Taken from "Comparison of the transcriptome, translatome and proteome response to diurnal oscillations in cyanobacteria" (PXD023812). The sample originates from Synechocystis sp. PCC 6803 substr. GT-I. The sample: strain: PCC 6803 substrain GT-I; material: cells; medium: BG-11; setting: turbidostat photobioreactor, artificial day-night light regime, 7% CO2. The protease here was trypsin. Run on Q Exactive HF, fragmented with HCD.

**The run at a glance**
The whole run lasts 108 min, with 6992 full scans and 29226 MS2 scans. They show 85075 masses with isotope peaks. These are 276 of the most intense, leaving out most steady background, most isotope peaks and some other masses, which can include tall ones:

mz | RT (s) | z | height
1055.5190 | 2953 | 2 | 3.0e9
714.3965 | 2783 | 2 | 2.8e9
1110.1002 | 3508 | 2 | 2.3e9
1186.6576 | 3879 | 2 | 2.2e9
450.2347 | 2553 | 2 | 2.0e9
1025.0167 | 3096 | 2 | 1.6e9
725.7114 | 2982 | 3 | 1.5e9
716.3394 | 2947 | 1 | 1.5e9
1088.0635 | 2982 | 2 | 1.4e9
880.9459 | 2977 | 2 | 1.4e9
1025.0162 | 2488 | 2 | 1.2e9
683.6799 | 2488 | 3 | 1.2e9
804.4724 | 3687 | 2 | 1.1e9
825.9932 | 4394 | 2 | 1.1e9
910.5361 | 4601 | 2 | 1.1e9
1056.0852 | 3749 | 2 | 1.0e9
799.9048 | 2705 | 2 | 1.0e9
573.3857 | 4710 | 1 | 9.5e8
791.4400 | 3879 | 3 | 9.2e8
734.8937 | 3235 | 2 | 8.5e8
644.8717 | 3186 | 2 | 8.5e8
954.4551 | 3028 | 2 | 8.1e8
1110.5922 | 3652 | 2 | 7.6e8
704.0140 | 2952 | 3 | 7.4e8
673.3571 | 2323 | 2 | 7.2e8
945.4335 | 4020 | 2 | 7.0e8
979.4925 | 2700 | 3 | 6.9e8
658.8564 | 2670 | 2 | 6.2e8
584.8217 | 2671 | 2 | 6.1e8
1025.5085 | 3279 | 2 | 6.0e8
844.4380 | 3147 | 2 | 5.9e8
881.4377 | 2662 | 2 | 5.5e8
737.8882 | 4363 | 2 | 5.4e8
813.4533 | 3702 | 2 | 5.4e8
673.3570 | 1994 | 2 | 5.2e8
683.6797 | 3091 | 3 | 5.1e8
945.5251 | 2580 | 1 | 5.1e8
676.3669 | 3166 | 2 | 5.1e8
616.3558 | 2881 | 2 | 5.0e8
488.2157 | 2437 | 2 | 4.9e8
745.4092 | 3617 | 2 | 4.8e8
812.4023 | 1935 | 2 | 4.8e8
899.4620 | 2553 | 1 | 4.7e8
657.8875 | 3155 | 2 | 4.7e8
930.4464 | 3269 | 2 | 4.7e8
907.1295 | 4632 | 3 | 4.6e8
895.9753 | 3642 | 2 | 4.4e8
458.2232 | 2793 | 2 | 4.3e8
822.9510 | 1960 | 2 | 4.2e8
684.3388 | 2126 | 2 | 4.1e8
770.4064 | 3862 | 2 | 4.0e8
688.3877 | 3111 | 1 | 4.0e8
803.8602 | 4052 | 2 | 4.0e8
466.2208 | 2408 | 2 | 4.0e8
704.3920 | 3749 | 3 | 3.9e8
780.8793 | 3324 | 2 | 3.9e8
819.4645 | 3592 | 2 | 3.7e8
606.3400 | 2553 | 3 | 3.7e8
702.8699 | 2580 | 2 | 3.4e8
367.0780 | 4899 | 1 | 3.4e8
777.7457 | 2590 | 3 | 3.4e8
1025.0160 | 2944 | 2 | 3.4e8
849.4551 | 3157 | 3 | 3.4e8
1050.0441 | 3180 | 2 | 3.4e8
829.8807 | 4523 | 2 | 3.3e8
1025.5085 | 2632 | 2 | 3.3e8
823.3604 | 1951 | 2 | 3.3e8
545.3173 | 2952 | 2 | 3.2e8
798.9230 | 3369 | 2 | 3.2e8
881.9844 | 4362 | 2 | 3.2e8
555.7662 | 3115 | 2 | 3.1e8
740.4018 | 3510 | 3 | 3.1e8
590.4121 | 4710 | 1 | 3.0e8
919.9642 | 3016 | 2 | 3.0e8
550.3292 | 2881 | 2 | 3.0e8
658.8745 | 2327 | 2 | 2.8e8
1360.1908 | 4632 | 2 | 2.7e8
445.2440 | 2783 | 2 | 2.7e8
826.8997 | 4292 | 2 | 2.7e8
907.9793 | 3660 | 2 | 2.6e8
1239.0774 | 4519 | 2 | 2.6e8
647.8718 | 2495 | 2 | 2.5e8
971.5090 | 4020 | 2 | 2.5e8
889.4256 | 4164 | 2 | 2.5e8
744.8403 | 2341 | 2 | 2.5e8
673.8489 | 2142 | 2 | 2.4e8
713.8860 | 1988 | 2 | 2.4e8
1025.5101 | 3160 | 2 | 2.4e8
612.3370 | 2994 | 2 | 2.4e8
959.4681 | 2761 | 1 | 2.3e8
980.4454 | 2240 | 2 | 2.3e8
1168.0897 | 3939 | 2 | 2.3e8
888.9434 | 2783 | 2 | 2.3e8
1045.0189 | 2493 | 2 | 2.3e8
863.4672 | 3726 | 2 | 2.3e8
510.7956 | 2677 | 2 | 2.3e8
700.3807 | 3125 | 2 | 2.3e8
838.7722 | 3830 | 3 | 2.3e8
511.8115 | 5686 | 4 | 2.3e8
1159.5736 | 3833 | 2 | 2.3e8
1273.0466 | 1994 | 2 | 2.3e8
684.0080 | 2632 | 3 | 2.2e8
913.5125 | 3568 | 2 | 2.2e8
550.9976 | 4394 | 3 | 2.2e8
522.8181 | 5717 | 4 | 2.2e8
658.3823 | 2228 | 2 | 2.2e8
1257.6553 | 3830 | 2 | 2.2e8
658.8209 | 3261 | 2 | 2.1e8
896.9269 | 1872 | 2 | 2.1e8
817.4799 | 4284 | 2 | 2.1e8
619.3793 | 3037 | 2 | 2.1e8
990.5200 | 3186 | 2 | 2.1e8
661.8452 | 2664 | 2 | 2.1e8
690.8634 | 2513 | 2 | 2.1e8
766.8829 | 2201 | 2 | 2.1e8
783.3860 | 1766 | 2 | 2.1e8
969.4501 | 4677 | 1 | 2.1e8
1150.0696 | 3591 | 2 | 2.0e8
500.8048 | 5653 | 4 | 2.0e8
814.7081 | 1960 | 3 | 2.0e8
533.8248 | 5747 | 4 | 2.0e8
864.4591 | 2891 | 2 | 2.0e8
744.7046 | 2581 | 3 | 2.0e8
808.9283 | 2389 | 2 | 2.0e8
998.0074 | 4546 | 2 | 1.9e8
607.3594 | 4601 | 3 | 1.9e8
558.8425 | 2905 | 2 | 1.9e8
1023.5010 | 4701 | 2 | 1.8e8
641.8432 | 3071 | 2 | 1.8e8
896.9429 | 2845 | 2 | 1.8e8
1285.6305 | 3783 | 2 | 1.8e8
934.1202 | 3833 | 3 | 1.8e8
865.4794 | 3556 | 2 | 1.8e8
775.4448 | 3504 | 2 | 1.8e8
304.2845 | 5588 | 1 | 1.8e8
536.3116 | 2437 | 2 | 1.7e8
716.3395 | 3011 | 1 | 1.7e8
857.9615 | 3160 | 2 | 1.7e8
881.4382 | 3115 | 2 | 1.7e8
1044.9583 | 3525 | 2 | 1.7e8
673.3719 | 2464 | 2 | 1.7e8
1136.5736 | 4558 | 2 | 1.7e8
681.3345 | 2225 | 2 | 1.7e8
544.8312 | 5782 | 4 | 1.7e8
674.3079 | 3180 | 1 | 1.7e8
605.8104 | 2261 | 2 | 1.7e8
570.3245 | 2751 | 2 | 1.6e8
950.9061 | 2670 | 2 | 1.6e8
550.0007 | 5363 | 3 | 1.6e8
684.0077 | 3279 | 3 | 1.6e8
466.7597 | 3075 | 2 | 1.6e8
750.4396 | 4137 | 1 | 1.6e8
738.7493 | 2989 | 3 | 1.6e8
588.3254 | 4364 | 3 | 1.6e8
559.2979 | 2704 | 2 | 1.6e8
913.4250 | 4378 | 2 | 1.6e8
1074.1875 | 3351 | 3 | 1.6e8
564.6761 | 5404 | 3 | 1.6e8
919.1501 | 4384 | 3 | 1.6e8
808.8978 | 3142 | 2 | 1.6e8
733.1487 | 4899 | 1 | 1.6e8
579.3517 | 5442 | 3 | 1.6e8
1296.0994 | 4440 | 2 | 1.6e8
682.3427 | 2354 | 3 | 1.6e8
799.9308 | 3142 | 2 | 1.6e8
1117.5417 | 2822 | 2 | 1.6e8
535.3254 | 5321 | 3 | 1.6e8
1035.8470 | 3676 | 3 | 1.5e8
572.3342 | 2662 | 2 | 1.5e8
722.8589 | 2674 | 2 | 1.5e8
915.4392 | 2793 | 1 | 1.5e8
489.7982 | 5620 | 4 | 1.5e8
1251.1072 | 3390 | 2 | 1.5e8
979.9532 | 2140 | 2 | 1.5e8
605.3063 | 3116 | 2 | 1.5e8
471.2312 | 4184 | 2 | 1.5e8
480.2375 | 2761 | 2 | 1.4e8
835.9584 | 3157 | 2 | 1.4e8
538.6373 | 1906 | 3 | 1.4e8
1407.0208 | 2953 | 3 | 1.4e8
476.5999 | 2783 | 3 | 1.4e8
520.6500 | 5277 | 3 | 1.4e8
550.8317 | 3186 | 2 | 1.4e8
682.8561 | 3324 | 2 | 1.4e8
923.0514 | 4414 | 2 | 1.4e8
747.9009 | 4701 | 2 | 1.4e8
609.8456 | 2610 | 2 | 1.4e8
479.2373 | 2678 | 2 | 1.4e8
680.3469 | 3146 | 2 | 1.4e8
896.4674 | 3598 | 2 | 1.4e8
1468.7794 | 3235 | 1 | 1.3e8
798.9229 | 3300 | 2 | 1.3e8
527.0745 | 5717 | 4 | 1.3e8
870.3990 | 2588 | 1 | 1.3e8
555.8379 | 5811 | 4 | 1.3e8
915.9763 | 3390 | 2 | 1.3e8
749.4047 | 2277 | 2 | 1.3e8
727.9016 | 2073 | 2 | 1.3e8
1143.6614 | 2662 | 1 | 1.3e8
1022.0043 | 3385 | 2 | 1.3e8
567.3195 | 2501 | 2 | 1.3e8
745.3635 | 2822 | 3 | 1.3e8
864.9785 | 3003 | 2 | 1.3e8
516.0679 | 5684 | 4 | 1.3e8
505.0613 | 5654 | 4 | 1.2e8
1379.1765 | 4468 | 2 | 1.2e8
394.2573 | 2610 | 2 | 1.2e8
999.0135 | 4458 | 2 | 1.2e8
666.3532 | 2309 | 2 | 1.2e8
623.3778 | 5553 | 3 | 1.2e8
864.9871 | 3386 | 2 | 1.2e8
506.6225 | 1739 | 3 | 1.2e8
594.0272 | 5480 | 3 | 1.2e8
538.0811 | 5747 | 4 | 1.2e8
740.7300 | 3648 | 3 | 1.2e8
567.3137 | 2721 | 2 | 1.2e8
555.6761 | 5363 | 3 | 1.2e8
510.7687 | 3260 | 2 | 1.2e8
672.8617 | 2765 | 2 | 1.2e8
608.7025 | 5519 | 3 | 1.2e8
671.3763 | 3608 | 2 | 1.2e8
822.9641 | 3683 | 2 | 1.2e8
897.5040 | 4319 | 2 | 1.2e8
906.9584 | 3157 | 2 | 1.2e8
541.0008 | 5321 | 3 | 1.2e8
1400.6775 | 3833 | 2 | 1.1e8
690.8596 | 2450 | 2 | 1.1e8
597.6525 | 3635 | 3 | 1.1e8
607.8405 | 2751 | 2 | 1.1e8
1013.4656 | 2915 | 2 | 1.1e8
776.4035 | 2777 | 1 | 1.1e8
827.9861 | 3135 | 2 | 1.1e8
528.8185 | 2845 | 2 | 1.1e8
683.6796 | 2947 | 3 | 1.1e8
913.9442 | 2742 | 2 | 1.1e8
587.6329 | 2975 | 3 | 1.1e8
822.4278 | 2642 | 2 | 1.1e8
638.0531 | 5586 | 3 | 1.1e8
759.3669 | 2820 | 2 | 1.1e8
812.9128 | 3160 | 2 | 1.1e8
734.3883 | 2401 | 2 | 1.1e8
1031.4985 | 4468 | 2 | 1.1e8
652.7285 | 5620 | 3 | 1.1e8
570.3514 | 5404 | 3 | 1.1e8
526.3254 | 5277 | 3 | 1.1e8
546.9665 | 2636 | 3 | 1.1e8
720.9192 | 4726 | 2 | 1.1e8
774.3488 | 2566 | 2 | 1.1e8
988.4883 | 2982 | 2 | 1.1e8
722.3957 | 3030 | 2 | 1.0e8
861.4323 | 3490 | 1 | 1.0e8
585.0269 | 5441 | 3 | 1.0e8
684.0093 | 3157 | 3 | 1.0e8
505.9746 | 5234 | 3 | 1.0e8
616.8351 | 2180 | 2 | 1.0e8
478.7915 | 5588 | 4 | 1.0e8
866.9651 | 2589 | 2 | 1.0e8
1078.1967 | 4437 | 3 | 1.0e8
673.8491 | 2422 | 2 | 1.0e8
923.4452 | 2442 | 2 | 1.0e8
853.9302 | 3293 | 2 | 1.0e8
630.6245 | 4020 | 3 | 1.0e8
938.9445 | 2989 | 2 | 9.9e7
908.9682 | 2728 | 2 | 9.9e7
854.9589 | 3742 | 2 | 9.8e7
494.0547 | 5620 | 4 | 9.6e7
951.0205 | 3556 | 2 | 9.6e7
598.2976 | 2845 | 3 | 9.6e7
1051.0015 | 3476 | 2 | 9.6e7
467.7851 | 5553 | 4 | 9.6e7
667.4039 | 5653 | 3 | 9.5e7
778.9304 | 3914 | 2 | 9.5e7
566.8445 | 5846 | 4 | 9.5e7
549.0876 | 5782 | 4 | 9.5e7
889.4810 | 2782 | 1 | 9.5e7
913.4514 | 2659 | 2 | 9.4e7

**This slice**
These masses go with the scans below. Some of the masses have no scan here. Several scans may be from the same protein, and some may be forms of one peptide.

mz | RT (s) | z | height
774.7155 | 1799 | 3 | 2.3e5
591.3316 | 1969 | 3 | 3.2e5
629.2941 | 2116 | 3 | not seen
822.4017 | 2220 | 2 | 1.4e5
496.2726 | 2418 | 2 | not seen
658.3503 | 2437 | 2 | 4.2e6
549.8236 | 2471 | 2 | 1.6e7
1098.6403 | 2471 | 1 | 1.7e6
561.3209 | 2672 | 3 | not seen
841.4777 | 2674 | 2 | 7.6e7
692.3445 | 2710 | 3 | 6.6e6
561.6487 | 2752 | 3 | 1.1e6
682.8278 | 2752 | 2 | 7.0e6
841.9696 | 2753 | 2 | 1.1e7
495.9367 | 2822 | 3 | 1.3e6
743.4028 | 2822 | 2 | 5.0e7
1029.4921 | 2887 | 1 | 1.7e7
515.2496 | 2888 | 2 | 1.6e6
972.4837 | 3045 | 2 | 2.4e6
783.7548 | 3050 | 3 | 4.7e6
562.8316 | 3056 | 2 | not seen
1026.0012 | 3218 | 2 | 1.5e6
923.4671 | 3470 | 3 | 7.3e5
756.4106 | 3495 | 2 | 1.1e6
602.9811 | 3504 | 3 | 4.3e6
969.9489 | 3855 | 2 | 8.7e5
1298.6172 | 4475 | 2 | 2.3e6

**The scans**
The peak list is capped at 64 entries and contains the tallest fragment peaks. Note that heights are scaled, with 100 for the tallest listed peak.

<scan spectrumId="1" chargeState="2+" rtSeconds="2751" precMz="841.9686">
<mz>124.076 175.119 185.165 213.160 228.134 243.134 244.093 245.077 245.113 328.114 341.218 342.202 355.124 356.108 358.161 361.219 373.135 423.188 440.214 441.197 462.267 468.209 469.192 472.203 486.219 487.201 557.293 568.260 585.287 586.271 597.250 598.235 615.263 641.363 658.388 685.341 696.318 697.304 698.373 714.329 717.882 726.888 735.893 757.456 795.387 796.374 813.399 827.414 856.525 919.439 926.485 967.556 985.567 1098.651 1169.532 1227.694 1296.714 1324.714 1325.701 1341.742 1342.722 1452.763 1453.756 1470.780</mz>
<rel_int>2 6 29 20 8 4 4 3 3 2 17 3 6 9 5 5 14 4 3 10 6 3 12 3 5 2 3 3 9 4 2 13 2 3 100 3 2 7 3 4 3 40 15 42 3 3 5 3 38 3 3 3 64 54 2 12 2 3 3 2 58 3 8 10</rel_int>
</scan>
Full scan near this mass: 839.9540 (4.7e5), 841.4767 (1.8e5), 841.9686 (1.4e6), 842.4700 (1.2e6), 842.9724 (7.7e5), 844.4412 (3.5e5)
Call: IVQN(+0.98)EIEVVPVTSVR (confidence 99%)
From: Sll1762 protein (sll1762, P73643)
Peak labels: 175.119 = y1, 361.219 = y3, 462.267 = y4, 658.388 = y6, 757.456 = y7, 856.525 = y8, 985.567 = y9, 1098.651 = y10, 1227.694 = y11, 1342.722 = y12, 1470.780 = y13, 735.893 = y13²⁺, 213.160 = b2, 341.218 = b3, 585.287 = b5, 698.373 = b6, 827.414 = b7, 926.485 = b8, 641.363 = y6-NH3, 967.556 = y9-H2O, 1324.714 = y12-H2O, 1325.701 = y12-NH3, 1452.763 = y13-H2O, 1453.756 = y13-NH3, 726.888 = y13-H2O²⁺, 568.260 = b5-NH3, 185.165 = a2, 557.293 = a5, 228.134 = int. VQ, 243.134 = int. EI, 244.093 = int. QN(+0.98), 245.077 = int. N(+0.98)E, 342.202 = int. IEV, 355.124 = int. QN(+0.98)E-H2O, 358.161 = int. N(+0.98)EI, 373.135 = int. QN(+0.98)E, 472.203 = int. VQN(+0.98)E, 486.219 = int. QN(+0.98)EI, 487.201 = int. N(+0.98)EIE

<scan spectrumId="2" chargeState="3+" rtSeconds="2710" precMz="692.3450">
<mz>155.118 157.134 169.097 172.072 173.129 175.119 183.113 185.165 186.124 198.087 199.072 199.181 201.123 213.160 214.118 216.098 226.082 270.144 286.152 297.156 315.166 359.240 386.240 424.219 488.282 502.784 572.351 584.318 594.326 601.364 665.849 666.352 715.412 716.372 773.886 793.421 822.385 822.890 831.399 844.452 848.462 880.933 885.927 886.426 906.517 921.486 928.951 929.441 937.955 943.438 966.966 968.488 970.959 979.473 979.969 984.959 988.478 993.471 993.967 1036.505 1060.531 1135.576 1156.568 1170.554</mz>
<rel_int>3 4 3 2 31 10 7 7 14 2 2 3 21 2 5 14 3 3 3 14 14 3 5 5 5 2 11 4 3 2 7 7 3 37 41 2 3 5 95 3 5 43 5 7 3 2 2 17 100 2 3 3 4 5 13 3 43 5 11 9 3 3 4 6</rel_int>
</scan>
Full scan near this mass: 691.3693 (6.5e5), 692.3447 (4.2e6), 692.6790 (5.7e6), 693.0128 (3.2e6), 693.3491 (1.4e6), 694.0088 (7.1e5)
Call: VTNVDDTYYRFEGLVQR (confidence 99%)
From: Ssl0352 protein (ssl0352, P74795)
Peak labels: 175.119 = y1, 572.351 = y5, 848.462 = y7, 502.784 = y8²⁺, 584.318 = y9²⁺, 665.849 = y10²⁺, 716.372 = y11²⁺, 773.886 = y12²⁺, 831.399 = y13²⁺, 880.933 = y14²⁺, 937.955 = y15²⁺, 988.478 = y16²⁺, 201.123 = b2, 315.166 = b3, 286.152 = y2-NH3, 822.890 = y13-NH3²⁺, 928.951 = y15-H2O²⁺, 929.441 = y15-NH3²⁺, 979.473 = y16-H2O²⁺, 979.969 = y16-NH3²⁺, 183.113 = b2-H2O, 297.156 = b3-H2O, 173.129 = a2, 185.165 = int. LV-CO, 186.124 = int. NV-CO, 198.087 = int. TN-H2O, 213.160 = int. LV, 214.118 = int. NV, 216.098 = int. TN, 666.352 = y10²⁺ iso1

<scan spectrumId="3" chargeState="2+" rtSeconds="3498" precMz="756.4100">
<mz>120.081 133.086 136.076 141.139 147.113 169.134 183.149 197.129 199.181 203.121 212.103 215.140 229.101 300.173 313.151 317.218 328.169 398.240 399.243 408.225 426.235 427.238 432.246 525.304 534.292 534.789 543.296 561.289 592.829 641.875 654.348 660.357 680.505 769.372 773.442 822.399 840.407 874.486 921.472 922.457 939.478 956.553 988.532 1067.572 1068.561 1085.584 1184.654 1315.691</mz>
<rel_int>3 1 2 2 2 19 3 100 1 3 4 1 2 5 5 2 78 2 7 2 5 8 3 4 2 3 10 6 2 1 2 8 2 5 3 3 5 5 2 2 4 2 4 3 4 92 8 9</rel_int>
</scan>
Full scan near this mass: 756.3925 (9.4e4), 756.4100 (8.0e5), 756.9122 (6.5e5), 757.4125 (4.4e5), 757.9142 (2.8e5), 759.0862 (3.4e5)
Call: (+26.02)-VAMVPNTIVEDAVK (confidence 85%) / something unlisted (confidence 15%)
From: Sll1762 protein (sll1762, P73643)
Peak labels: 147.113 = y1, 317.218 = y3, 432.246 = y4, 561.289 = y5, 660.357 = y6, 773.442 = y7, 874.486 = y8, 988.532 = y9, 1085.584 = y10, 543.296 = y10²⁺, 1184.654 = y11, 592.829 = y11²⁺, 1315.691 = y12, 197.129 = b2, 328.169 = b3, 427.238 = b4, 1067.572 = y10-H2O, 1068.561 = y10-NH3, 534.292 = y10-H2O²⁺, 169.134 = a2, 300.173 = a3, 399.243 = a4, 212.103 = int. PN, 215.140 = int. TI, 313.151 = int. PNT, 426.235 = int. PNTI, 525.304 = int. PNTIV, 654.348 = int. PNTIVE

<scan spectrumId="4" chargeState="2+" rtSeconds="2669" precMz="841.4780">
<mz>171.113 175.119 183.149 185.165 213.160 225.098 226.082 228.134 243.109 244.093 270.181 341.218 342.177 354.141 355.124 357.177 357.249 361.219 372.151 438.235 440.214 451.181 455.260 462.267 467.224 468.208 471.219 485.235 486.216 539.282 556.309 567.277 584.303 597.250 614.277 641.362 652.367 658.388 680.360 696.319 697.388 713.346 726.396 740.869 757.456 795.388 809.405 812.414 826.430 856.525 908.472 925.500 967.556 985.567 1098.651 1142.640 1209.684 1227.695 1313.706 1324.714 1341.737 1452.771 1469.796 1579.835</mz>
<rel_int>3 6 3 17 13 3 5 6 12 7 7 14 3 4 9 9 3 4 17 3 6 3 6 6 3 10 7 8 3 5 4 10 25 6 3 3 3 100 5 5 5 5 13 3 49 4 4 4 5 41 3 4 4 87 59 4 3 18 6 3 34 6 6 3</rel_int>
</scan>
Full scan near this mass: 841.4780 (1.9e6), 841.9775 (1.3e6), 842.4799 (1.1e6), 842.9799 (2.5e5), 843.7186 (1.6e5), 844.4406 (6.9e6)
Against scan 1, this peptide measures about 0.98 Da lighter. Recurring here: scan 1's y3, y4, y6, y7, y8, y9, y10 and y11. Moved by the same mass: that scan's b5 to 584.303, b6 to 697.388, b7 to 826.430, b8 to 925.500, y12 to 1341.737.
Call: IVQNEIEVVPVTSVR (confidence 99%)
From: Sll1762 protein (sll1762, P73643)
Peak labels: 175.119 = y1, 361.219 = y3, 462.267 = y4, 658.388 = y6, 757.456 = y7, 856.525 = y8, 985.567 = y9, 1098.651 = y10, 1227.695 = y11, 1341.737 = y12, 1469.796 = y13, 213.160 = b2, 341.218 = b3, 455.260 = b4, 584.303 = b5, 697.388 = b6, 826.430 = b7, 925.500 = b8, 641.362 = y6-NH3, 967.556 = y9-H2O, 1209.684 = y11-H2O, 1324.714 = y12-NH3, 1452.771 = y13-NH3, 726.396 = y13-H2O²⁺, 438.235 = b4-NH3, 567.277 = b5-NH3, 680.360 = b6-NH3, 809.405 = b7-NH3, 908.472 = b8-NH3, 185.165 = a2, 556.309 = a5, 226.082 = int. NE-H2O, 228.134 = int. VQ, 243.109 = int. QN, 244.093 = int. NE, 342.177 = int. VQN, 354.141 = int. QNE-H2O, 357.177 = int. NEI, 372.151 = int. QNE, 471.219 = int. VQNE, 485.235 = int. QNEI, 486.216 = int. NEIE

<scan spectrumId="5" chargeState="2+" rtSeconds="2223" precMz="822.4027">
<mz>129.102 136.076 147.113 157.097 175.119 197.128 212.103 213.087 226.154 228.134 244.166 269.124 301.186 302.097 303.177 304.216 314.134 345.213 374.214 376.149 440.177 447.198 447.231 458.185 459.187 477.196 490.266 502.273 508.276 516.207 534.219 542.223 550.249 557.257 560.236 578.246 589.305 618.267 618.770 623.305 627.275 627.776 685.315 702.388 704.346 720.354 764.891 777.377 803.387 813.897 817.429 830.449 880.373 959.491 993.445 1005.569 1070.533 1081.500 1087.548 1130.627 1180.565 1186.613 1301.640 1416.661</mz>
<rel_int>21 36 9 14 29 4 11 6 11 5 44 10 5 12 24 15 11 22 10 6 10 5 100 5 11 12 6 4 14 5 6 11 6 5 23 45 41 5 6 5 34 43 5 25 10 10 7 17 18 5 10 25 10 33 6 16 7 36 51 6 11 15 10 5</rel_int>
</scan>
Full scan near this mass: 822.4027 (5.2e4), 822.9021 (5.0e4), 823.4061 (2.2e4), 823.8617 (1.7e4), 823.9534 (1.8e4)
Call: GVADDVQEQISQQAR (confidence 99%)
From: Sll0943 protein (sll0943, P72853)
Peak labels: 175.119 = y1, 374.214 = y3, 502.273 = y4, 589.305 = y5, 702.388 = y6, 830.449 = y7, 959.491 = y8, 1087.548 = y9, 1186.613 = y10, 1301.640 = y11, 1416.661 = y12, 157.097 = b2, 228.134 = b3, 458.185 = b5, 557.257 = b6, 685.315 = b7, 440.177 = b5-H2O, 129.102 = a2, 813.897 = parent-NH3²⁺, 302.097 = int. ADD

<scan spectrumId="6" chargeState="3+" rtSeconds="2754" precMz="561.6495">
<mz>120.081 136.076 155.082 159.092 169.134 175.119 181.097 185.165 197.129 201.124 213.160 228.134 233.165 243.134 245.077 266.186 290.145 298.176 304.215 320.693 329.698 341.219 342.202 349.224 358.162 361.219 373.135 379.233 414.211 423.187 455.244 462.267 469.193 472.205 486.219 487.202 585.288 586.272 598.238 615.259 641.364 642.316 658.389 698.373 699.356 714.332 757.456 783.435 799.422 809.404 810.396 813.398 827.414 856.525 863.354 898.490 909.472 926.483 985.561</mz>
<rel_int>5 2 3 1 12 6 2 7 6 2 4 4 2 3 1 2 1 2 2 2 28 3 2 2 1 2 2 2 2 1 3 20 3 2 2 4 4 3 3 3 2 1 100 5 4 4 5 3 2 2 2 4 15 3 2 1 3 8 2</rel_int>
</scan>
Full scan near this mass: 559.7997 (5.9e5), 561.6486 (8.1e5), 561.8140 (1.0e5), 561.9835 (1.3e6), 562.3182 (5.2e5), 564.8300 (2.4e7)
The same neutral mass as scan 1, in a different charge state and at about the same time. Recurring here: that scan's b8, y1, y3, y4, y6, y7, y8 and y9.
Call: IVQN(+0.98)EIEVVPVTSVR (confidence 80%) / IVQ(+0.98)NEIEVVPVTSVR (confidence 15%)
The fragments leave the site open.
From: Sll1762 protein (sll1762, P73643)
Peak labels (top candidate): 175.119 = y1, 361.219 = y3, 462.267 = y4, 658.389 = y6, 329.698 = y6²⁺, 757.456 = y7, 379.233 = y7²⁺, 856.525 = y8, 985.561 = y9, 213.160 = b2, 341.219 = b3, 585.288 = b5, 698.373 = b6, 827.414 = b7, 926.483 = b8, 641.364 = y6-NH3, 320.693 = y6-H2O²⁺, 809.404 = b7-H2O, 810.396 = b7-NH3, 185.165 = a2, 799.422 = a7, 898.490 = a8, 169.134 = int. VP-CO, 197.129 = int. VP, 201.124 = int. VT, 228.134 = int. VQ, 243.134 = int. EI, 245.077 = int. N(+0.98)E, 298.176 = int. PVT, 342.202 = int. IEV, 358.162 = int. N(+0.98)EI, 373.135 = int. QN(+0.98)E, 472.205 = int. VQN(+0.98)E, 486.219 = int. QN(+0.98)EI, 487.202 = int. N(+0.98)EIE

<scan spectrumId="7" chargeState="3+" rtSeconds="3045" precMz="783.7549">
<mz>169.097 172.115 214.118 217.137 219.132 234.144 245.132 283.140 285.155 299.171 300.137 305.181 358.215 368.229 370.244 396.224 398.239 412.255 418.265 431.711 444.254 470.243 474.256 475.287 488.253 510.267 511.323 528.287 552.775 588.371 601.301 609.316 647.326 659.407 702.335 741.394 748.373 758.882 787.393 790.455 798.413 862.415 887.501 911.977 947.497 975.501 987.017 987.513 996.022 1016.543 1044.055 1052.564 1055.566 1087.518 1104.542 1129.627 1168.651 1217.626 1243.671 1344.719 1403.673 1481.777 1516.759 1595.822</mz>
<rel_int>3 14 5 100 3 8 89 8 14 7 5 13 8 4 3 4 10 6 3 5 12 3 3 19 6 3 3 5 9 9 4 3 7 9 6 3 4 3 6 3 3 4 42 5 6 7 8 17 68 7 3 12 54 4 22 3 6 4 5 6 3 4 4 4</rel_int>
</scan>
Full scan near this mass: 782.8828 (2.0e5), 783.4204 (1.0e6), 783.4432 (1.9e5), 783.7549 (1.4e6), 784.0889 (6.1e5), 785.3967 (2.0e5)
Call: unassigned

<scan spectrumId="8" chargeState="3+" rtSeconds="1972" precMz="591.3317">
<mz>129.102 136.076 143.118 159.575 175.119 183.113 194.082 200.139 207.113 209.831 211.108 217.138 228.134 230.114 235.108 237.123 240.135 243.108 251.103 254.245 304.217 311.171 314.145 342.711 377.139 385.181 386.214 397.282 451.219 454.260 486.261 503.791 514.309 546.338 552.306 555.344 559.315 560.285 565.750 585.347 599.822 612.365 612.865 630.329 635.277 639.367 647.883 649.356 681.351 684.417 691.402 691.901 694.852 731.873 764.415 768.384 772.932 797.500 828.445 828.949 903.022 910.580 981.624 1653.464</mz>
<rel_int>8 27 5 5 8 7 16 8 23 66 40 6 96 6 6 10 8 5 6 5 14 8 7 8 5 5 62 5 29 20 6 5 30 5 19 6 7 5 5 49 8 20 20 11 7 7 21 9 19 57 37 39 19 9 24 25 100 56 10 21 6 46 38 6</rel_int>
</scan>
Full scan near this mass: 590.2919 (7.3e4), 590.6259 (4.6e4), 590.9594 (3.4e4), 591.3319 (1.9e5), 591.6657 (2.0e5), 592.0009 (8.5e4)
Call: VQYSANQALLVAKPNR (confidence 99%)
From: Slr1773 protein (slr1773, P72768)
Peak labels: 175.119 = y1, 386.214 = y3, 514.309 = y4, 585.347 = y5, 684.417 = y6, 342.711 = y6²⁺, 797.500 = y7, 910.580 = y8, 981.624 = y9, 555.344 = y10²⁺, 612.365 = y11²⁺, 647.883 = y12²⁺, 691.402 = y13²⁺, 772.932 = y14²⁺, 228.134 = b2, 639.367 = y12-NH3²⁺, 764.415 = y14-NH3²⁺, 828.445 = y15-NH3²⁺, 211.108 = b2-NH3, 200.139 = a2, 243.108 = int. NQ, 251.103 = int. YS, 314.145 = int. ANQ, 385.181 = int. ANQA, 397.282 = int. ALLV, 136.076 = immonium Y, 612.865 = y11²⁺ iso1, 691.901 = y13²⁺ iso1

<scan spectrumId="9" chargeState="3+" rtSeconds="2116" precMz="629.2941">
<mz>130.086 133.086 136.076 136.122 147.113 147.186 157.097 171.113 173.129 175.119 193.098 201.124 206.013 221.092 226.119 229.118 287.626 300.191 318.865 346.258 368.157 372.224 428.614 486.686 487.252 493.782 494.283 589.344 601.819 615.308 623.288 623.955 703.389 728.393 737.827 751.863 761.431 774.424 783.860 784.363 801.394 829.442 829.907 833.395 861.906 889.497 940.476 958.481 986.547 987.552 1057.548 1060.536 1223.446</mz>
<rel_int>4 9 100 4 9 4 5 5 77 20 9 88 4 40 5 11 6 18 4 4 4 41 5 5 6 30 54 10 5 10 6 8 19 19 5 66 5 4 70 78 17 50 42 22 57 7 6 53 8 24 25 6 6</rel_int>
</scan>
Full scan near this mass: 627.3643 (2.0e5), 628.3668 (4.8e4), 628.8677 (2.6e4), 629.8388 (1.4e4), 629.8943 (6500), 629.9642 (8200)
Call: YGVGC(+57.02)M(+15.99)VREDNPGFLR (confidence 90%)
From: Sll1762 protein (sll1762, P73643)
Peak labels: 175.119 = y1, 589.344 = y5, 703.389 = y6, 601.819 = y10²⁺, 783.860 = y13²⁺, 833.395 = y14²⁺, 861.906 = y15²⁺, 221.092 = b2, 801.394 = y7-NH3, 751.863 = y13-CH4SO²⁺, 829.907 = y15-CH4SO²⁺, 193.098 = a2, 623.288 = parent-H2O³⁺, 136.076 = immonium Y, 784.363 = y13²⁺ iso1

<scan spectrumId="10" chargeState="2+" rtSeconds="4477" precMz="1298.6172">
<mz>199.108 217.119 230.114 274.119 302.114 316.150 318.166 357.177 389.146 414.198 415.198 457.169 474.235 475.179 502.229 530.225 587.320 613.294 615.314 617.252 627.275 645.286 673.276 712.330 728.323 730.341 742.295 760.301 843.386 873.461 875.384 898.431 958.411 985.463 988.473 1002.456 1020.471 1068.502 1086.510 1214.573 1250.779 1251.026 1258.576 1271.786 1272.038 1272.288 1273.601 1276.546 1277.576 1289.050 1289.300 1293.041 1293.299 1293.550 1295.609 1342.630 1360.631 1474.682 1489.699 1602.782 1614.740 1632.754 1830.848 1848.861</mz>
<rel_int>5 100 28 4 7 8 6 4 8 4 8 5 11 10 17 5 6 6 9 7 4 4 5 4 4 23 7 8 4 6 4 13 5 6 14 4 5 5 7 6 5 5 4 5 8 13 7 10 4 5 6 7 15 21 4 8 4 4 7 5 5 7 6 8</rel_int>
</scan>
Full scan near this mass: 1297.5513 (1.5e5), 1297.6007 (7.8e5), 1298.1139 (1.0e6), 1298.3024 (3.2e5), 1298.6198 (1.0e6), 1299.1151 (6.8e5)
Call: no peptide assigned

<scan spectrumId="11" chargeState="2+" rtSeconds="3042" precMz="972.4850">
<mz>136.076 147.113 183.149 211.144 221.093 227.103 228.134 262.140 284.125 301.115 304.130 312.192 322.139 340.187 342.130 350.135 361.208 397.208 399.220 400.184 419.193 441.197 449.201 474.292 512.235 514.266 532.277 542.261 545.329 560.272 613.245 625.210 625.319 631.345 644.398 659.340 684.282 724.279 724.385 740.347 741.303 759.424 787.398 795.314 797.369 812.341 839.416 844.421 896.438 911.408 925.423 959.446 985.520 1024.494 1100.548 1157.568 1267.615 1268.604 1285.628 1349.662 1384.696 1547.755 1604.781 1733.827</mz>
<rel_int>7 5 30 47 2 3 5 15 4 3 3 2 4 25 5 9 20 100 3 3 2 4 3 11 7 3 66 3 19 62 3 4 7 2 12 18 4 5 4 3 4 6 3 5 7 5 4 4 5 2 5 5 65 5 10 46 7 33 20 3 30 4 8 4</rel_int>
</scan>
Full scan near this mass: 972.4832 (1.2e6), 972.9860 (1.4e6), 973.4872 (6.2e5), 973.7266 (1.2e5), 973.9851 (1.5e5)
Call: (+26.02)-LAEGYVQGDPEDVAIVDK (confidence 90%)
From: Sll1762 protein (sll1762, P73643)
Peak labels: 147.113 = y1, 262.140 = y2, 361.208 = y3, 474.292 = y4, 545.329 = y5, 644.398 = y6, 759.424 = y7, 985.520 = y9, 1100.548 = y10, 1157.568 = y11, 1285.628 = y12, 1384.696 = y13, 1547.755 = y14, 1604.781 = y15, 1733.827 = y16, 211.144 = b2, 340.187 = b3, 397.208 = b4, 560.272 = b5, 659.340 = b6, 787.398 = b7, 844.421 = b8, 959.446 = b9, 1267.615 = y12-H2O, 1268.604 = y12-NH3, 542.261 = b5-H2O, 183.149 = a2, 312.192 = a3, 532.277 = a5, 631.345 = a6, 221.093 = int. GY, 227.103 = int. PE, 228.134 = int. VQ, 301.115 = int. QGD, 342.130 = int. DPE, 350.135 = int. EGY, 400.184 = int. VQGD, 441.197 = int. PEDV, 449.201 = int. EGYV, 512.235 = int. PEDVA, 625.319 = int. PEDVAI, 136.076 = immonium Y

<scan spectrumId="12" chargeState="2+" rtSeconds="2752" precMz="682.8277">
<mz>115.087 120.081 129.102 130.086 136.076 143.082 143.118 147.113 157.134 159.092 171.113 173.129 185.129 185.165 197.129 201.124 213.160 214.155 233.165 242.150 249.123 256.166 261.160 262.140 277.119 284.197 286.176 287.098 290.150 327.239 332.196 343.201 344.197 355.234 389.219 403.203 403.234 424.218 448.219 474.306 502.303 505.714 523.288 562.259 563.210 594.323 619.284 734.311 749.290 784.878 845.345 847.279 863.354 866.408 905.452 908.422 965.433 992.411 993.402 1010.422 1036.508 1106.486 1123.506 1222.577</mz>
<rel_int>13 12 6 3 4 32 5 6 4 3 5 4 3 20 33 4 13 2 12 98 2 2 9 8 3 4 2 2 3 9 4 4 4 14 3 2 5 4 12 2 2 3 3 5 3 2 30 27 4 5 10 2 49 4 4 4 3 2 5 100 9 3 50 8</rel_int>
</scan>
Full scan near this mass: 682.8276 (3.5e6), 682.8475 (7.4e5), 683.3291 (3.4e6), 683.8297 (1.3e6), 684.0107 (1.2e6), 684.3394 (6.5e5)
Call: AAVLFEN(+0.98)GNWDK (confidence 99%)
From: Ssl0352 protein (ssl0352, P74795)
Peak labels: 147.113 = y1, 262.140 = y2, 448.219 = y3, 562.259 = y4, 619.284 = y5, 734.311 = y6, 863.354 = y7, 1010.422 = y8, 505.714 = y8²⁺, 1123.506 = y9, 1222.577 = y10, 143.082 = b2, 242.150 = b3, 355.234 = b4, 502.303 = b5, 129.102 = y1-H2O, 130.086 = y1-NH3, 845.345 = y7-H2O, 992.411 = y8-H2O, 993.402 = y8-NH3, 1106.486 = y9-NH3, 115.087 = a2, 214.155 = a3, 327.239 = a4, 474.306 = a5, 143.118 = int. AV-CO, 171.113 = int. AV, 185.165 = int. VL-CO, 213.160 = int. VL, 233.165 = int. LF-CO, 249.123 = int. FE-CO, 261.160 = int. LF, 277.119 = int. FE, 284.197 = int. AVL, 287.098 = int. N(+0.98)GN, 120.081 = immonium F, 159.092 = immonium W

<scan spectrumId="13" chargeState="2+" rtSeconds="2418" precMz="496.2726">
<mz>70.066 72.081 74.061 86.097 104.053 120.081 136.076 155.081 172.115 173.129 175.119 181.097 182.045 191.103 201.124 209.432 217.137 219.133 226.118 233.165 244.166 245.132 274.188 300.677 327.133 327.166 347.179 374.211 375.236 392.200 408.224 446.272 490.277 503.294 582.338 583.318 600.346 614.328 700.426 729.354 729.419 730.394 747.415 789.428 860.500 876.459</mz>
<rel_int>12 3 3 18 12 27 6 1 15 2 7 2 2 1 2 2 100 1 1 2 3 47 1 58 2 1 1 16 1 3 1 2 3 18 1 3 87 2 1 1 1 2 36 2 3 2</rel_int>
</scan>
Call: MIFPGATVR (confidence 99%)
From: Ssl0352 protein (ssl0352, P74795)
Peak labels: 175.119 = y1, 274.188 = y2, 375.236 = y3, 446.272 = y4, 503.294 = y5, 600.346 = y6, 300.677 = y6²⁺, 747.415 = y7, 374.211 = y7²⁺, 860.500 = y8, 245.132 = b2, 392.200 = b3, 582.338 = y6-H2O, 583.318 = y6-NH3, 730.394 = y7-NH3, 217.137 = a2, 155.081 = int. PG, 173.129 = int. TV-CO, 201.124 = int. TV, 226.118 = int. PGA, 327.166 = int. PGAT, 70.066 = immonium P, 72.081 = immonium V, 74.061 = immonium T, 86.097 = immonium L/I, 104.053 = immonium M, 120.081 = immonium F

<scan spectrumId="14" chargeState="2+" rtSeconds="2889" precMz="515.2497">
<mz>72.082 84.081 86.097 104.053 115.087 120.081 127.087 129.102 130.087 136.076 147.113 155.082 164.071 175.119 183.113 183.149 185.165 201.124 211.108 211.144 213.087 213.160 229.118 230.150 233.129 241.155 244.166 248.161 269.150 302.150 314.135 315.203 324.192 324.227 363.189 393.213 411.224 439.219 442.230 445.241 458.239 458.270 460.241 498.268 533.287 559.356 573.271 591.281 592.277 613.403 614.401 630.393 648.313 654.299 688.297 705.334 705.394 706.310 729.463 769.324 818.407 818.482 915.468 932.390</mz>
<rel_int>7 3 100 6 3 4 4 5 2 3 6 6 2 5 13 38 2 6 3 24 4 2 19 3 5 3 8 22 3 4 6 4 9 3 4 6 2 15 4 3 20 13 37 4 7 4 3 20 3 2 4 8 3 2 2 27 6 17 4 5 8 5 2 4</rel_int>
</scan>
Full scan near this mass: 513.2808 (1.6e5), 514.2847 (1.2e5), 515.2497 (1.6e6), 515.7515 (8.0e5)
Call: (-17.03)-QVLDMPDTK (confidence 99%)
From: Sll1762 protein (sll1762, P73643)
Peak labels: 147.113 = y1, 248.161 = y2, 363.189 = y3, 460.241 = y4, 591.281 = y5, 706.310 = y6, 211.108 = b2, 324.192 = b3, 439.219 = b4, 129.102 = y1-H2O, 130.087 = y1-NH3, 230.150 = y2-H2O, 442.230 = y4-H2O, 573.271 = y5-H2O, 688.297 = y6-H2O, 183.113 = a2, 411.224 = a4, 185.165 = int. VL-CO, 201.124 = int. LD-CO, 213.087 = int. PD, 213.160 = int. VL, 229.118 = int. LD, 314.135 = int. PDT, 72.082 = immonium V, 84.081 = immonium K-NH3, 86.097 = immonium L/I, 104.053 = immonium M
Likely co-fragmented peptide: GPFVAASLLR (2+, m/z 515.81): 155.082 = b2, 175.119 = y1, 302.150 = b3, 559.356 = y5, 630.393 = y6, 729.463 = y7

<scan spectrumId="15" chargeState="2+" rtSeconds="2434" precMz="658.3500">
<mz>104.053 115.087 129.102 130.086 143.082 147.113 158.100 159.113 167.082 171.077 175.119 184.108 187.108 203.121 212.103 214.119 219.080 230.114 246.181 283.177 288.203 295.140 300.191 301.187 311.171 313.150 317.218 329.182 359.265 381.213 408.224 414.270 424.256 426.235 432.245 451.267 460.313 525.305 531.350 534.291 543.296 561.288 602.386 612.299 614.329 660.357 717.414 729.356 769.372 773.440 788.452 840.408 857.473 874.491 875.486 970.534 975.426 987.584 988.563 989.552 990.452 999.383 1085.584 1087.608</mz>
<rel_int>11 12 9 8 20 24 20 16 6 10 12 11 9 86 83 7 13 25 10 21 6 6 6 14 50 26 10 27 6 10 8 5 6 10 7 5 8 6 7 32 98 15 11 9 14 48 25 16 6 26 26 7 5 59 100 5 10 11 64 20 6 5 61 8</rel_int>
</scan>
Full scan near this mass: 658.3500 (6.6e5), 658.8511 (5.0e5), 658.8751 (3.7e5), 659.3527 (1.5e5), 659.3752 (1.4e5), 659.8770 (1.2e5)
Against scan 3, the neutral mass is about 196.12 Da lighter. Shared peaks include that scan's y3, y4, y5, y6, y7, y8, y10 and y10²⁺.
Call: MVPNTIVEDAVK (confidence 99%)
From: Sll1762 protein (sll1762, P73643)
Peak labels: 147.113 = y1, 246.181 = y2, 317.218 = y3, 432.245 = y4, 561.288 = y5, 660.357 = y6, 773.440 = y7, 874.491 = y8, 1085.584 = y10, 543.296 = y10²⁺, 129.102 = y1-H2O, 130.086 = y1-NH3, 300.191 = y3-NH3, 534.291 = y10-H2O²⁺, 203.121 = a2, 295.140 = int. PNT-H2O, 311.171 = int. VPN, 313.150 = int. PNT, 329.182 = int. NTI, 426.235 = int. PNTI, 525.305 = int. PNTIV, 104.053 = immonium M

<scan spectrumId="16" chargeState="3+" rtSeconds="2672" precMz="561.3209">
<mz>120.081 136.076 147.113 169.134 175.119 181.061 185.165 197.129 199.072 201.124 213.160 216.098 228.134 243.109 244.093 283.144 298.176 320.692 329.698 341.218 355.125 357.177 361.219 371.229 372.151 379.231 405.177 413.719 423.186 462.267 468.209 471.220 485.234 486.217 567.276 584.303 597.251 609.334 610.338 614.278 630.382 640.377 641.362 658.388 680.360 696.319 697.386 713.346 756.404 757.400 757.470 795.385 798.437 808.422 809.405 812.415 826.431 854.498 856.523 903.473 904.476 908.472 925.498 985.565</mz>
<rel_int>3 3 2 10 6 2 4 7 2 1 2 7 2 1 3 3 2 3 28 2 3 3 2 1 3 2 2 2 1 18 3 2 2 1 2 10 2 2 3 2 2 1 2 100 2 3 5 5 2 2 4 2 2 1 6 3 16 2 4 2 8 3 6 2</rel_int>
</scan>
Same neutral mass as scan 4, in a different charge state and at about the same time. Shared peaks include that scan's b7, b8, y1, y3, y4, y6, y8 and y9.
Call: IVQNEIEVVPVTSVR (confidence 99%)
From: Sll1762 protein (sll1762, P73643)
Peak labels: 175.119 = y1, 361.219 = y3, 462.267 = y4, 658.388 = y6, 329.698 = y6²⁺, 379.231 = y7²⁺, 856.523 = y8, 985.565 = y9, 213.160 = b2, 341.218 = b3, 584.303 = b5, 697.386 = b6, 826.431 = b7, 925.498 = b8, 640.377 = y6-H2O, 641.362 = y6-NH3, 320.692 = y6-H2O²⁺, 567.276 = b5-NH3, 680.360 = b6-NH3, 808.422 = b7-H2O, 809.405 = b7-NH3, 908.472 = b8-NH3, 185.165 = a2, 798.437 = a7, 169.134 = int. VP-CO, 197.129 = int. VP, 201.124 = int. VT, 216.098 = int. NE-CO, 228.134 = int. VQ, 243.109 = int. QN, 244.093 = int. NE, 298.176 = int. PVT, 357.177 = int. NEI, 372.151 = int. QNE, 471.220 = int. VQNE, 485.234 = int. QNEI, 486.217 = int. NEIE

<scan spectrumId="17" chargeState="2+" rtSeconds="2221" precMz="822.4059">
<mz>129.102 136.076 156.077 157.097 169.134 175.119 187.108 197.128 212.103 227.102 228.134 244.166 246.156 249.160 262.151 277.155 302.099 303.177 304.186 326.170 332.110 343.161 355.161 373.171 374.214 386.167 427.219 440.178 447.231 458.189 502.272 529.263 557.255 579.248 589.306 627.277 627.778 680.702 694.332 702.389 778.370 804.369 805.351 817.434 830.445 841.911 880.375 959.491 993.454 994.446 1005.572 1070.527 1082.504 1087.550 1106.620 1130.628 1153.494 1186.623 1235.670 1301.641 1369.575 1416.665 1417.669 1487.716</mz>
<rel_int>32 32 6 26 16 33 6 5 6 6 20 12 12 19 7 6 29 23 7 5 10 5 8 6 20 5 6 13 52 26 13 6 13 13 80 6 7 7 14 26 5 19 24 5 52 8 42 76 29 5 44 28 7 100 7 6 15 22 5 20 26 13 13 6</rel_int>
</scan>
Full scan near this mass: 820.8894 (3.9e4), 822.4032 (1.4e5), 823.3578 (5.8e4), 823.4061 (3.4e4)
The same precursor as scan 5 and at about the same time. Recurring here: that scan's y5, y6, y7, y8, y9, y10, y11 and y12.
Call: GVADDVQEQISQQAR (confidence 99%)
From: Sll0943 protein (sll0943, P72853)
Peak labels: 175.119 = y1, 246.156 = y2, 374.214 = y3, 502.272 = y4, 589.306 = y5, 702.389 = y6, 830.445 = y7, 959.491 = y8, 1087.550 = y9, 1186.623 = y10, 1301.641 = y11, 1416.665 = y12, 1487.716 = y13, 157.097 = b2, 228.134 = b3, 343.161 = b4, 458.189 = b5, 557.255 = b6, 1070.527 = y9-NH3, 440.178 = b5-H2O, 129.102 = a2, 529.263 = a6, 302.099 = int. ADD, 386.167 = int. QEQ, 1417.669 = y12 iso1

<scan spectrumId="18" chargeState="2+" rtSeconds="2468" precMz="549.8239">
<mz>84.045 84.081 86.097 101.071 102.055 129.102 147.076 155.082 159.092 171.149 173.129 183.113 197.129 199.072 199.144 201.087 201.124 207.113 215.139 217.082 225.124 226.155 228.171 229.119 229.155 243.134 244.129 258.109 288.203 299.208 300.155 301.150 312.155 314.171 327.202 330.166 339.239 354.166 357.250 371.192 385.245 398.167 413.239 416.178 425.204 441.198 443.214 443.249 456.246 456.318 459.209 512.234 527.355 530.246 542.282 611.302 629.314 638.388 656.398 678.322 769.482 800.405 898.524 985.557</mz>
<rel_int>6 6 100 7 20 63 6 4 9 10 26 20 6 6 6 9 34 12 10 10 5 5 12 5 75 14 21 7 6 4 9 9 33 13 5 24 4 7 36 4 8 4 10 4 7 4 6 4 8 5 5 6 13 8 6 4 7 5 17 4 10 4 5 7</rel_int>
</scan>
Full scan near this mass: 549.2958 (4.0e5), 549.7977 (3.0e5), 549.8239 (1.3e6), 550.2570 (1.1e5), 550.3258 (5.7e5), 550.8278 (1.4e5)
Call: LSELEAVKPI (confidence 99%)
From: Ssl0352 protein (ssl0352, P74795)
Peak labels: 229.155 = y2, 357.250 = y3, 456.318 = y4, 527.355 = y5, 656.398 = y6, 769.482 = y7, 385.245 = y7²⁺, 898.524 = y8, 985.557 = y9, 201.124 = b2, 330.166 = b3, 443.249 = b4, 339.239 = y3-H2O, 638.388 = y6-H2O, 183.113 = b2-H2O, 312.155 = b3-H2O, 173.129 = a2, 199.072 = int. SE-H2O, 201.087 = int. EA, 215.139 = int. EL-CO, 217.082 = int. SE, 225.124 = int. EL-H2O, 226.155 = int. KP, 228.171 = int. VK, 243.134 = int. EL, 299.208 = int. AVK, 300.155 = int. EAV, 314.171 = int. LEA, 413.239 = int. LEAV, 443.214 = int. ELEA, 459.209 = int. SELE, 84.045 = immonium E-H2O, 84.081 = immonium K-NH3, 86.097 = immonium L/I, 102.055 = immonium E

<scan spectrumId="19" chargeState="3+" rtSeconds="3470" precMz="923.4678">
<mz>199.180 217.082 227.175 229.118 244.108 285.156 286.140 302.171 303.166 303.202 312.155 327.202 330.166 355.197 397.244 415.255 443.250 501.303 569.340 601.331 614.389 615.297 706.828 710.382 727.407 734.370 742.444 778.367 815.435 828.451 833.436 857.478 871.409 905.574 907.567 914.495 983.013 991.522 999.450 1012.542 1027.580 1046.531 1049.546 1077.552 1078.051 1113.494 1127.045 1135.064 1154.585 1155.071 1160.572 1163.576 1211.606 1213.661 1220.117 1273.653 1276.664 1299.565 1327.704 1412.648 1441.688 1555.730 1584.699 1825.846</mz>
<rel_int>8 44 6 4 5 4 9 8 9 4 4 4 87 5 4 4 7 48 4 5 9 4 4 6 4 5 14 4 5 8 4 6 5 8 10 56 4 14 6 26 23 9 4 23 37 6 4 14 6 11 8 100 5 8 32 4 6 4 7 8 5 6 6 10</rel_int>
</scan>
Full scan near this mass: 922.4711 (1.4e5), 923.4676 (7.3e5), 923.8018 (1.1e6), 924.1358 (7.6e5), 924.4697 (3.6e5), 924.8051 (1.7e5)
Call: TDLLGDGDQQRLENWLGDQLPTGVK (confidence 99%)
From: CobW protein (cobW, Q55822)
Peak labels: 303.202 = y3, 501.303 = y5, 614.389 = y6, 742.444 = y7, 857.478 = y8, 914.495 = y9, 1027.580 = y10, 1213.661 = y11, 1327.704 = y12, 991.522 = y17²⁺, 1077.552 = y19²⁺, 1135.064 = y20²⁺, 1163.576 = y21²⁺, 1220.117 = y22²⁺, 1276.664 = y23²⁺, 217.082 = b2, 330.166 = b3, 443.250 = b4, 615.297 = b6, 1441.688 = b13, 1555.730 = b14, 778.367 = b14²⁺, 871.409 = b15²⁺, 983.013 = y17-NH3²⁺, 1155.071 = y21-NH3²⁺, 1211.606 = y22-NH3²⁺, 312.155 = b3-H2O, 302.171 = a3, 415.255 = a4, 199.180 = int. LL-CO, 227.175 = int. LL, 229.118 = int. DL, 286.140 = int. LGD, 355.197 = int. PTGV, 1078.051 = y19²⁺ iso1

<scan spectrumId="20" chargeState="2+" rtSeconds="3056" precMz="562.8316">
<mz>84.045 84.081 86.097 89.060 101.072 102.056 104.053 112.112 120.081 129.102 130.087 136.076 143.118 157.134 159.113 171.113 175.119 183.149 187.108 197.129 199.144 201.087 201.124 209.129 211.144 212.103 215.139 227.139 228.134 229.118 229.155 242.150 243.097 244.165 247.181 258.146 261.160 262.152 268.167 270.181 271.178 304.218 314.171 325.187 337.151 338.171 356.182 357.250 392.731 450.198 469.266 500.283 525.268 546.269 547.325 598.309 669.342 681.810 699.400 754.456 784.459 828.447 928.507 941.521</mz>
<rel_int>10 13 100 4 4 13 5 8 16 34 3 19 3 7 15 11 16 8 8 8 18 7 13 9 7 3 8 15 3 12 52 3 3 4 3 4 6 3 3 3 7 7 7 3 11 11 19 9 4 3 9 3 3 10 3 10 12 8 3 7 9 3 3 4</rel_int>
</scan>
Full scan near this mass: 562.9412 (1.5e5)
Relative to scan 18, the neutral mass is about 26.02 Da heavier. Recurring here: scan 18's y2 and y3. Moved by the same mass: that scan's b2 to 227.139, b3 to 356.182, b4 to 469.266.
Call: (+26.02)-LSELEAVKPI (confidence 90%)
From: Ssl0352 protein (ssl0352, P74795)
Peak labels: 229.155 = y2, 357.250 = y3, 227.139 = b2, 356.182 = b3, 469.266 = b4, 598.309 = b5, 669.342 = b6, 211.144 = y2-H2O, 209.129 = b2-H2O, 338.171 = b3-H2O, 112.112 = a1, 199.144 = a2, 143.118 = int. AV-CO, 171.113 = int. AV, 201.087 = int. EA, 314.171 = int. LEA, 84.045 = immonium E-H2O, 84.081 = immonium K-NH3, 86.097 = immonium L/I, 102.056 = immonium E

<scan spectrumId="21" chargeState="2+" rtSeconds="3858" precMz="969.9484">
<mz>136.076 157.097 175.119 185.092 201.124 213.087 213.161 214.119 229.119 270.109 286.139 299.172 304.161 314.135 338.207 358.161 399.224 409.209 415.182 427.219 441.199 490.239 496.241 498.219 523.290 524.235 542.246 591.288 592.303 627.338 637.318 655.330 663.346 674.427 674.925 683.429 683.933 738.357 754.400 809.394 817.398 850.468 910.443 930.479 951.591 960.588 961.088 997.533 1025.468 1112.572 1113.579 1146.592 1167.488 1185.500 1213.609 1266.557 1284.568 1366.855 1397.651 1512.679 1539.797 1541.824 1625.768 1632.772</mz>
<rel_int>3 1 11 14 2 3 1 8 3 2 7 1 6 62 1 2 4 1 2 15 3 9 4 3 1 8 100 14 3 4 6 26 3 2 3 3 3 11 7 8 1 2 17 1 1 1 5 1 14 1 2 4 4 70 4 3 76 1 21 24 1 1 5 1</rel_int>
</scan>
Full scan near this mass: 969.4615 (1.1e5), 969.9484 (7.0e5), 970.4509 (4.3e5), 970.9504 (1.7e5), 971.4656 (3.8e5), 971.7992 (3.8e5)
Call: (+26.02)-TGELDIVC(+57.02)DTAFTWER (confidence 85%) / something unlisted (confidence 15%)
From: Sll1762 protein (sll1762, P73643)
Peak labels: 175.119 = y1, 304.161 = y2, 490.239 = y3, 591.288 = y4, 738.357 = y5, 809.394 = y6, 910.443 = y7, 1025.468 = y8, 1185.500 = y9, 1284.568 = y10, 1397.651 = y11, 1512.679 = y12, 1625.768 = y13, 185.092 = b2, 314.135 = b3, 427.219 = b4, 542.246 = b5, 655.330 = b6, 754.400 = b7, 1167.488 = y9-H2O, 1266.557 = y10-H2O, 409.209 = b4-H2O, 524.235 = b5-H2O, 637.318 = b6-H2O, 157.097 = a2, 286.139 = a3, 399.224 = a4, 627.338 = a6, 201.124 = int. LD-CO, 213.161 = int. IV, 229.119 = int. LD, 358.161 = int. ELD, 415.182 = int. GELD

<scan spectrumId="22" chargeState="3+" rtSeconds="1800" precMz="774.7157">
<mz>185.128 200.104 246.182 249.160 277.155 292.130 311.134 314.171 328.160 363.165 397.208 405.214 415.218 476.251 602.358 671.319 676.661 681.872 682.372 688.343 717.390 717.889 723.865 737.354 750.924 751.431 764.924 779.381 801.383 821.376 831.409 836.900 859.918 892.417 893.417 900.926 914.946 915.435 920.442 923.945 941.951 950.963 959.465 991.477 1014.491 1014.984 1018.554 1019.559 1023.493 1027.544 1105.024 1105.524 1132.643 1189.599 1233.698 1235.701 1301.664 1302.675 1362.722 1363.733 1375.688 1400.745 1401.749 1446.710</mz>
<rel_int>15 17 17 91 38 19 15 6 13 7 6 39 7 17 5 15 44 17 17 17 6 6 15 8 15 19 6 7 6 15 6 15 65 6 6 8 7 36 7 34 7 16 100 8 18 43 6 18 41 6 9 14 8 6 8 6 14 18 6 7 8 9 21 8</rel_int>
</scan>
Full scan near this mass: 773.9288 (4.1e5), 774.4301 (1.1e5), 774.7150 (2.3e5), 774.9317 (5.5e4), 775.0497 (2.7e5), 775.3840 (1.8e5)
Call: LYQAQGNTAGSDRTQEKLDNL (confidence 90%)
From: Slr2048 protein (slr2048, P73091)
Peak labels: 602.358 = y5, 1375.688 = y12, 688.343 = y12²⁺, 1446.710 = y13, 723.865 = y13²⁺, 831.409 = y15²⁺, 859.918 = y16²⁺, 923.945 = y17²⁺, 959.465 = y18²⁺, 1023.493 = y19²⁺, 1105.024 = y20²⁺, 277.155 = b2, 405.214 = b3, 476.251 = b4, 914.946 = y17-H2O²⁺, 915.435 = y17-NH3²⁺, 950.963 = y18-NH3²⁺, 1014.491 = y19-H2O²⁺, 1014.984 = y19-NH3²⁺, 249.160 = a2, 200.104 = int. QA, 292.130 = int. YQ, 328.160 = int. QAQ, 363.165 = int. YQA, 1105.524 = y20²⁺ iso1

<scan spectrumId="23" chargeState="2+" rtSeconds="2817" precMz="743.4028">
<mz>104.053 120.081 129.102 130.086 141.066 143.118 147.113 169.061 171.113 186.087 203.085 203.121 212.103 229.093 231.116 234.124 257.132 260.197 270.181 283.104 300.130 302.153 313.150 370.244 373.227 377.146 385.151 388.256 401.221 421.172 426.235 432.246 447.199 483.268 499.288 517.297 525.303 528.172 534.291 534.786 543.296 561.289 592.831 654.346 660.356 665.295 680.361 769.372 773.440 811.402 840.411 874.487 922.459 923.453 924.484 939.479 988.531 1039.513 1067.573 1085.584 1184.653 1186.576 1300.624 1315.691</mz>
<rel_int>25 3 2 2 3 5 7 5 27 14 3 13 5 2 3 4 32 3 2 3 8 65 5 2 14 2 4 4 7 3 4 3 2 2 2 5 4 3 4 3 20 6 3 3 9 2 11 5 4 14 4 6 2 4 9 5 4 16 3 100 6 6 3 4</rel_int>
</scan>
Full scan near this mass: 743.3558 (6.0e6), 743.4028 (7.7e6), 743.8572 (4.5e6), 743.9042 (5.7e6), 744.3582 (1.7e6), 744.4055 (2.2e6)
Against scan 3, the neutral mass is about 26.01 Da lighter. Shared peaks include scan 3's y7, y8, y9, y10, y10²⁺, y11, y11²⁺ and y12. Shifted by that mass: that scan's b2 to 171.113, b3 to 302.153, b4 to 401.221.
Call: VAMVPNTIVEDAVK (confidence 99%)
From: Sll1762 protein (sll1762, P73643)
Peak labels: 147.113 = y1, 432.246 = y4, 561.289 = y5, 660.356 = y6, 773.440 = y7, 874.487 = y8, 988.531 = y9, 1085.584 = y10, 543.296 = y10²⁺, 1184.653 = y11, 592.831 = y11²⁺, 1315.691 = y12, 171.113 = b2, 302.153 = b3, 401.221 = b4, 129.102 = y1-H2O, 130.086 = y1-NH3, 1067.573 = y10-H2O, 534.291 = y10-H2O²⁺, 534.786 = y10-NH3²⁺, 143.118 = a2, 373.227 = a4, 203.085 = int. AM, 203.121 = int. MV-CO, 212.103 = int. PN, 231.116 = int. MV, 313.150 = int. PNT, 426.235 = int. PNTI, 525.303 = int. PNTIV, 654.346 = int. PNTIVE, 104.053 = immonium M
Likely co-fragmented peptide: ANNFDLMYEQIK (2+, m/z 743.36): 186.087 = b2, 260.197 = y2, 300.130 = b3, 388.256 = y3, 447.199 = b4, 517.297 = y4, 680.361 = y5, 811.402 = y6, 924.484 = y7, 1039.513 = y8, 1186.576 = y9, 1300.624 = y10

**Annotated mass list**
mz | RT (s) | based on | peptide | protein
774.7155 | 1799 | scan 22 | LYQAQGNTAGSDRTQEKLDNL | Slr2048 protein (P73091)
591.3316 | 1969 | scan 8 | VQYSANQALLVAKPNR | Slr1773 protein (P72768)
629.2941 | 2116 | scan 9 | YGVGC(+57.02)M(+15.99)VREDNPGFLR | Sll1762 protein (P73643)
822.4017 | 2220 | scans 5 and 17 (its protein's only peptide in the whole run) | GVADDVQEQISQQAR | Sll0943 protein (P72853) (rests on one peptide)
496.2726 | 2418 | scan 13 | MIFPGATVR | Ssl0352 protein (P74795)
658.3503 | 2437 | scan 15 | MVPNTIVEDAVK | Sll1762 protein (P73643)
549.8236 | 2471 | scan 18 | LSELEAVKPI | Ssl0352 protein (P74795)
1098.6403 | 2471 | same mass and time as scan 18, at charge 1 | LSELEAVKPI | Ssl0352 protein (P74795)
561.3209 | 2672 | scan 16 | IVQNEIEVVPVTSVR | Sll1762 protein (P73643)
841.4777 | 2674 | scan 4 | IVQNEIEVVPVTSVR | Sll1762 protein (P73643)
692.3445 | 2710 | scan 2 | VTNVDDTYYRFEGLVQR | Ssl0352 protein (P74795)
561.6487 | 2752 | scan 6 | IVQN(+0.98)EIEVVPVTSVR (site uncertain) | Sll1762 protein (P73643)
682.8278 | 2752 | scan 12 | AAVLFEN(+0.98)GNWDK | Ssl0352 protein (P74795)
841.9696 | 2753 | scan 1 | IVQN(+0.98)EIEVVPVTSVR | Sll1762 protein (P73643)
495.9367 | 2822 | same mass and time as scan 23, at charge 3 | VAMVPNTIVEDAVK | Sll1762 protein (P73643)
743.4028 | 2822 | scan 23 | VAMVPNTIVEDAVK | Sll1762 protein (P73643)
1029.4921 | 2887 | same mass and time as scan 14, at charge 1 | (-17.03)-QVLDMPDTK | Sll1762 protein (P73643)
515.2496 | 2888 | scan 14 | (-17.03)-QVLDMPDTK | Sll1762 protein (P73643)
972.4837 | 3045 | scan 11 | (+26.02)-LAEGYVQGDPEDVAIVDK | Sll1762 protein (P73643)
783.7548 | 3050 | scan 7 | unknown | -
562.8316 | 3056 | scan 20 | (+26.02)-LSELEAVKPI | Ssl0352 protein (P74795)
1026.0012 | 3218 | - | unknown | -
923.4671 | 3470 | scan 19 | TDLLGDGDQQRLENWLGDQLPTGVK | cobW
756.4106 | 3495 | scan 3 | (+26.02)-VAMVPNTIVEDAVK | Sll1762 protein (P73643)
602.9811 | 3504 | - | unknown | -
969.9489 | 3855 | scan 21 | (+26.02)-TGELDIVC(+57.02)DTAFTWER | Sll1762 protein (P73643)
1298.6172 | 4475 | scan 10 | unknown | -

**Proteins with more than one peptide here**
- Scans 1, 3, 4, 6, 9, 11, 14, 15, 16, 21 and 23: 7 peptides of Sll1762 protein (sll1762, P73643). These scans cover residues 182-197, 233-261, 287-295, 305-320 and 329-346 of its 382 residues.
- Scans 2, 12, 13, 18 and 20: 4 peptides of Ssl0352 protein (ssl0352, P74795). These scans cover residues 1-26, 32-43 and 49-58 of its 58 residues.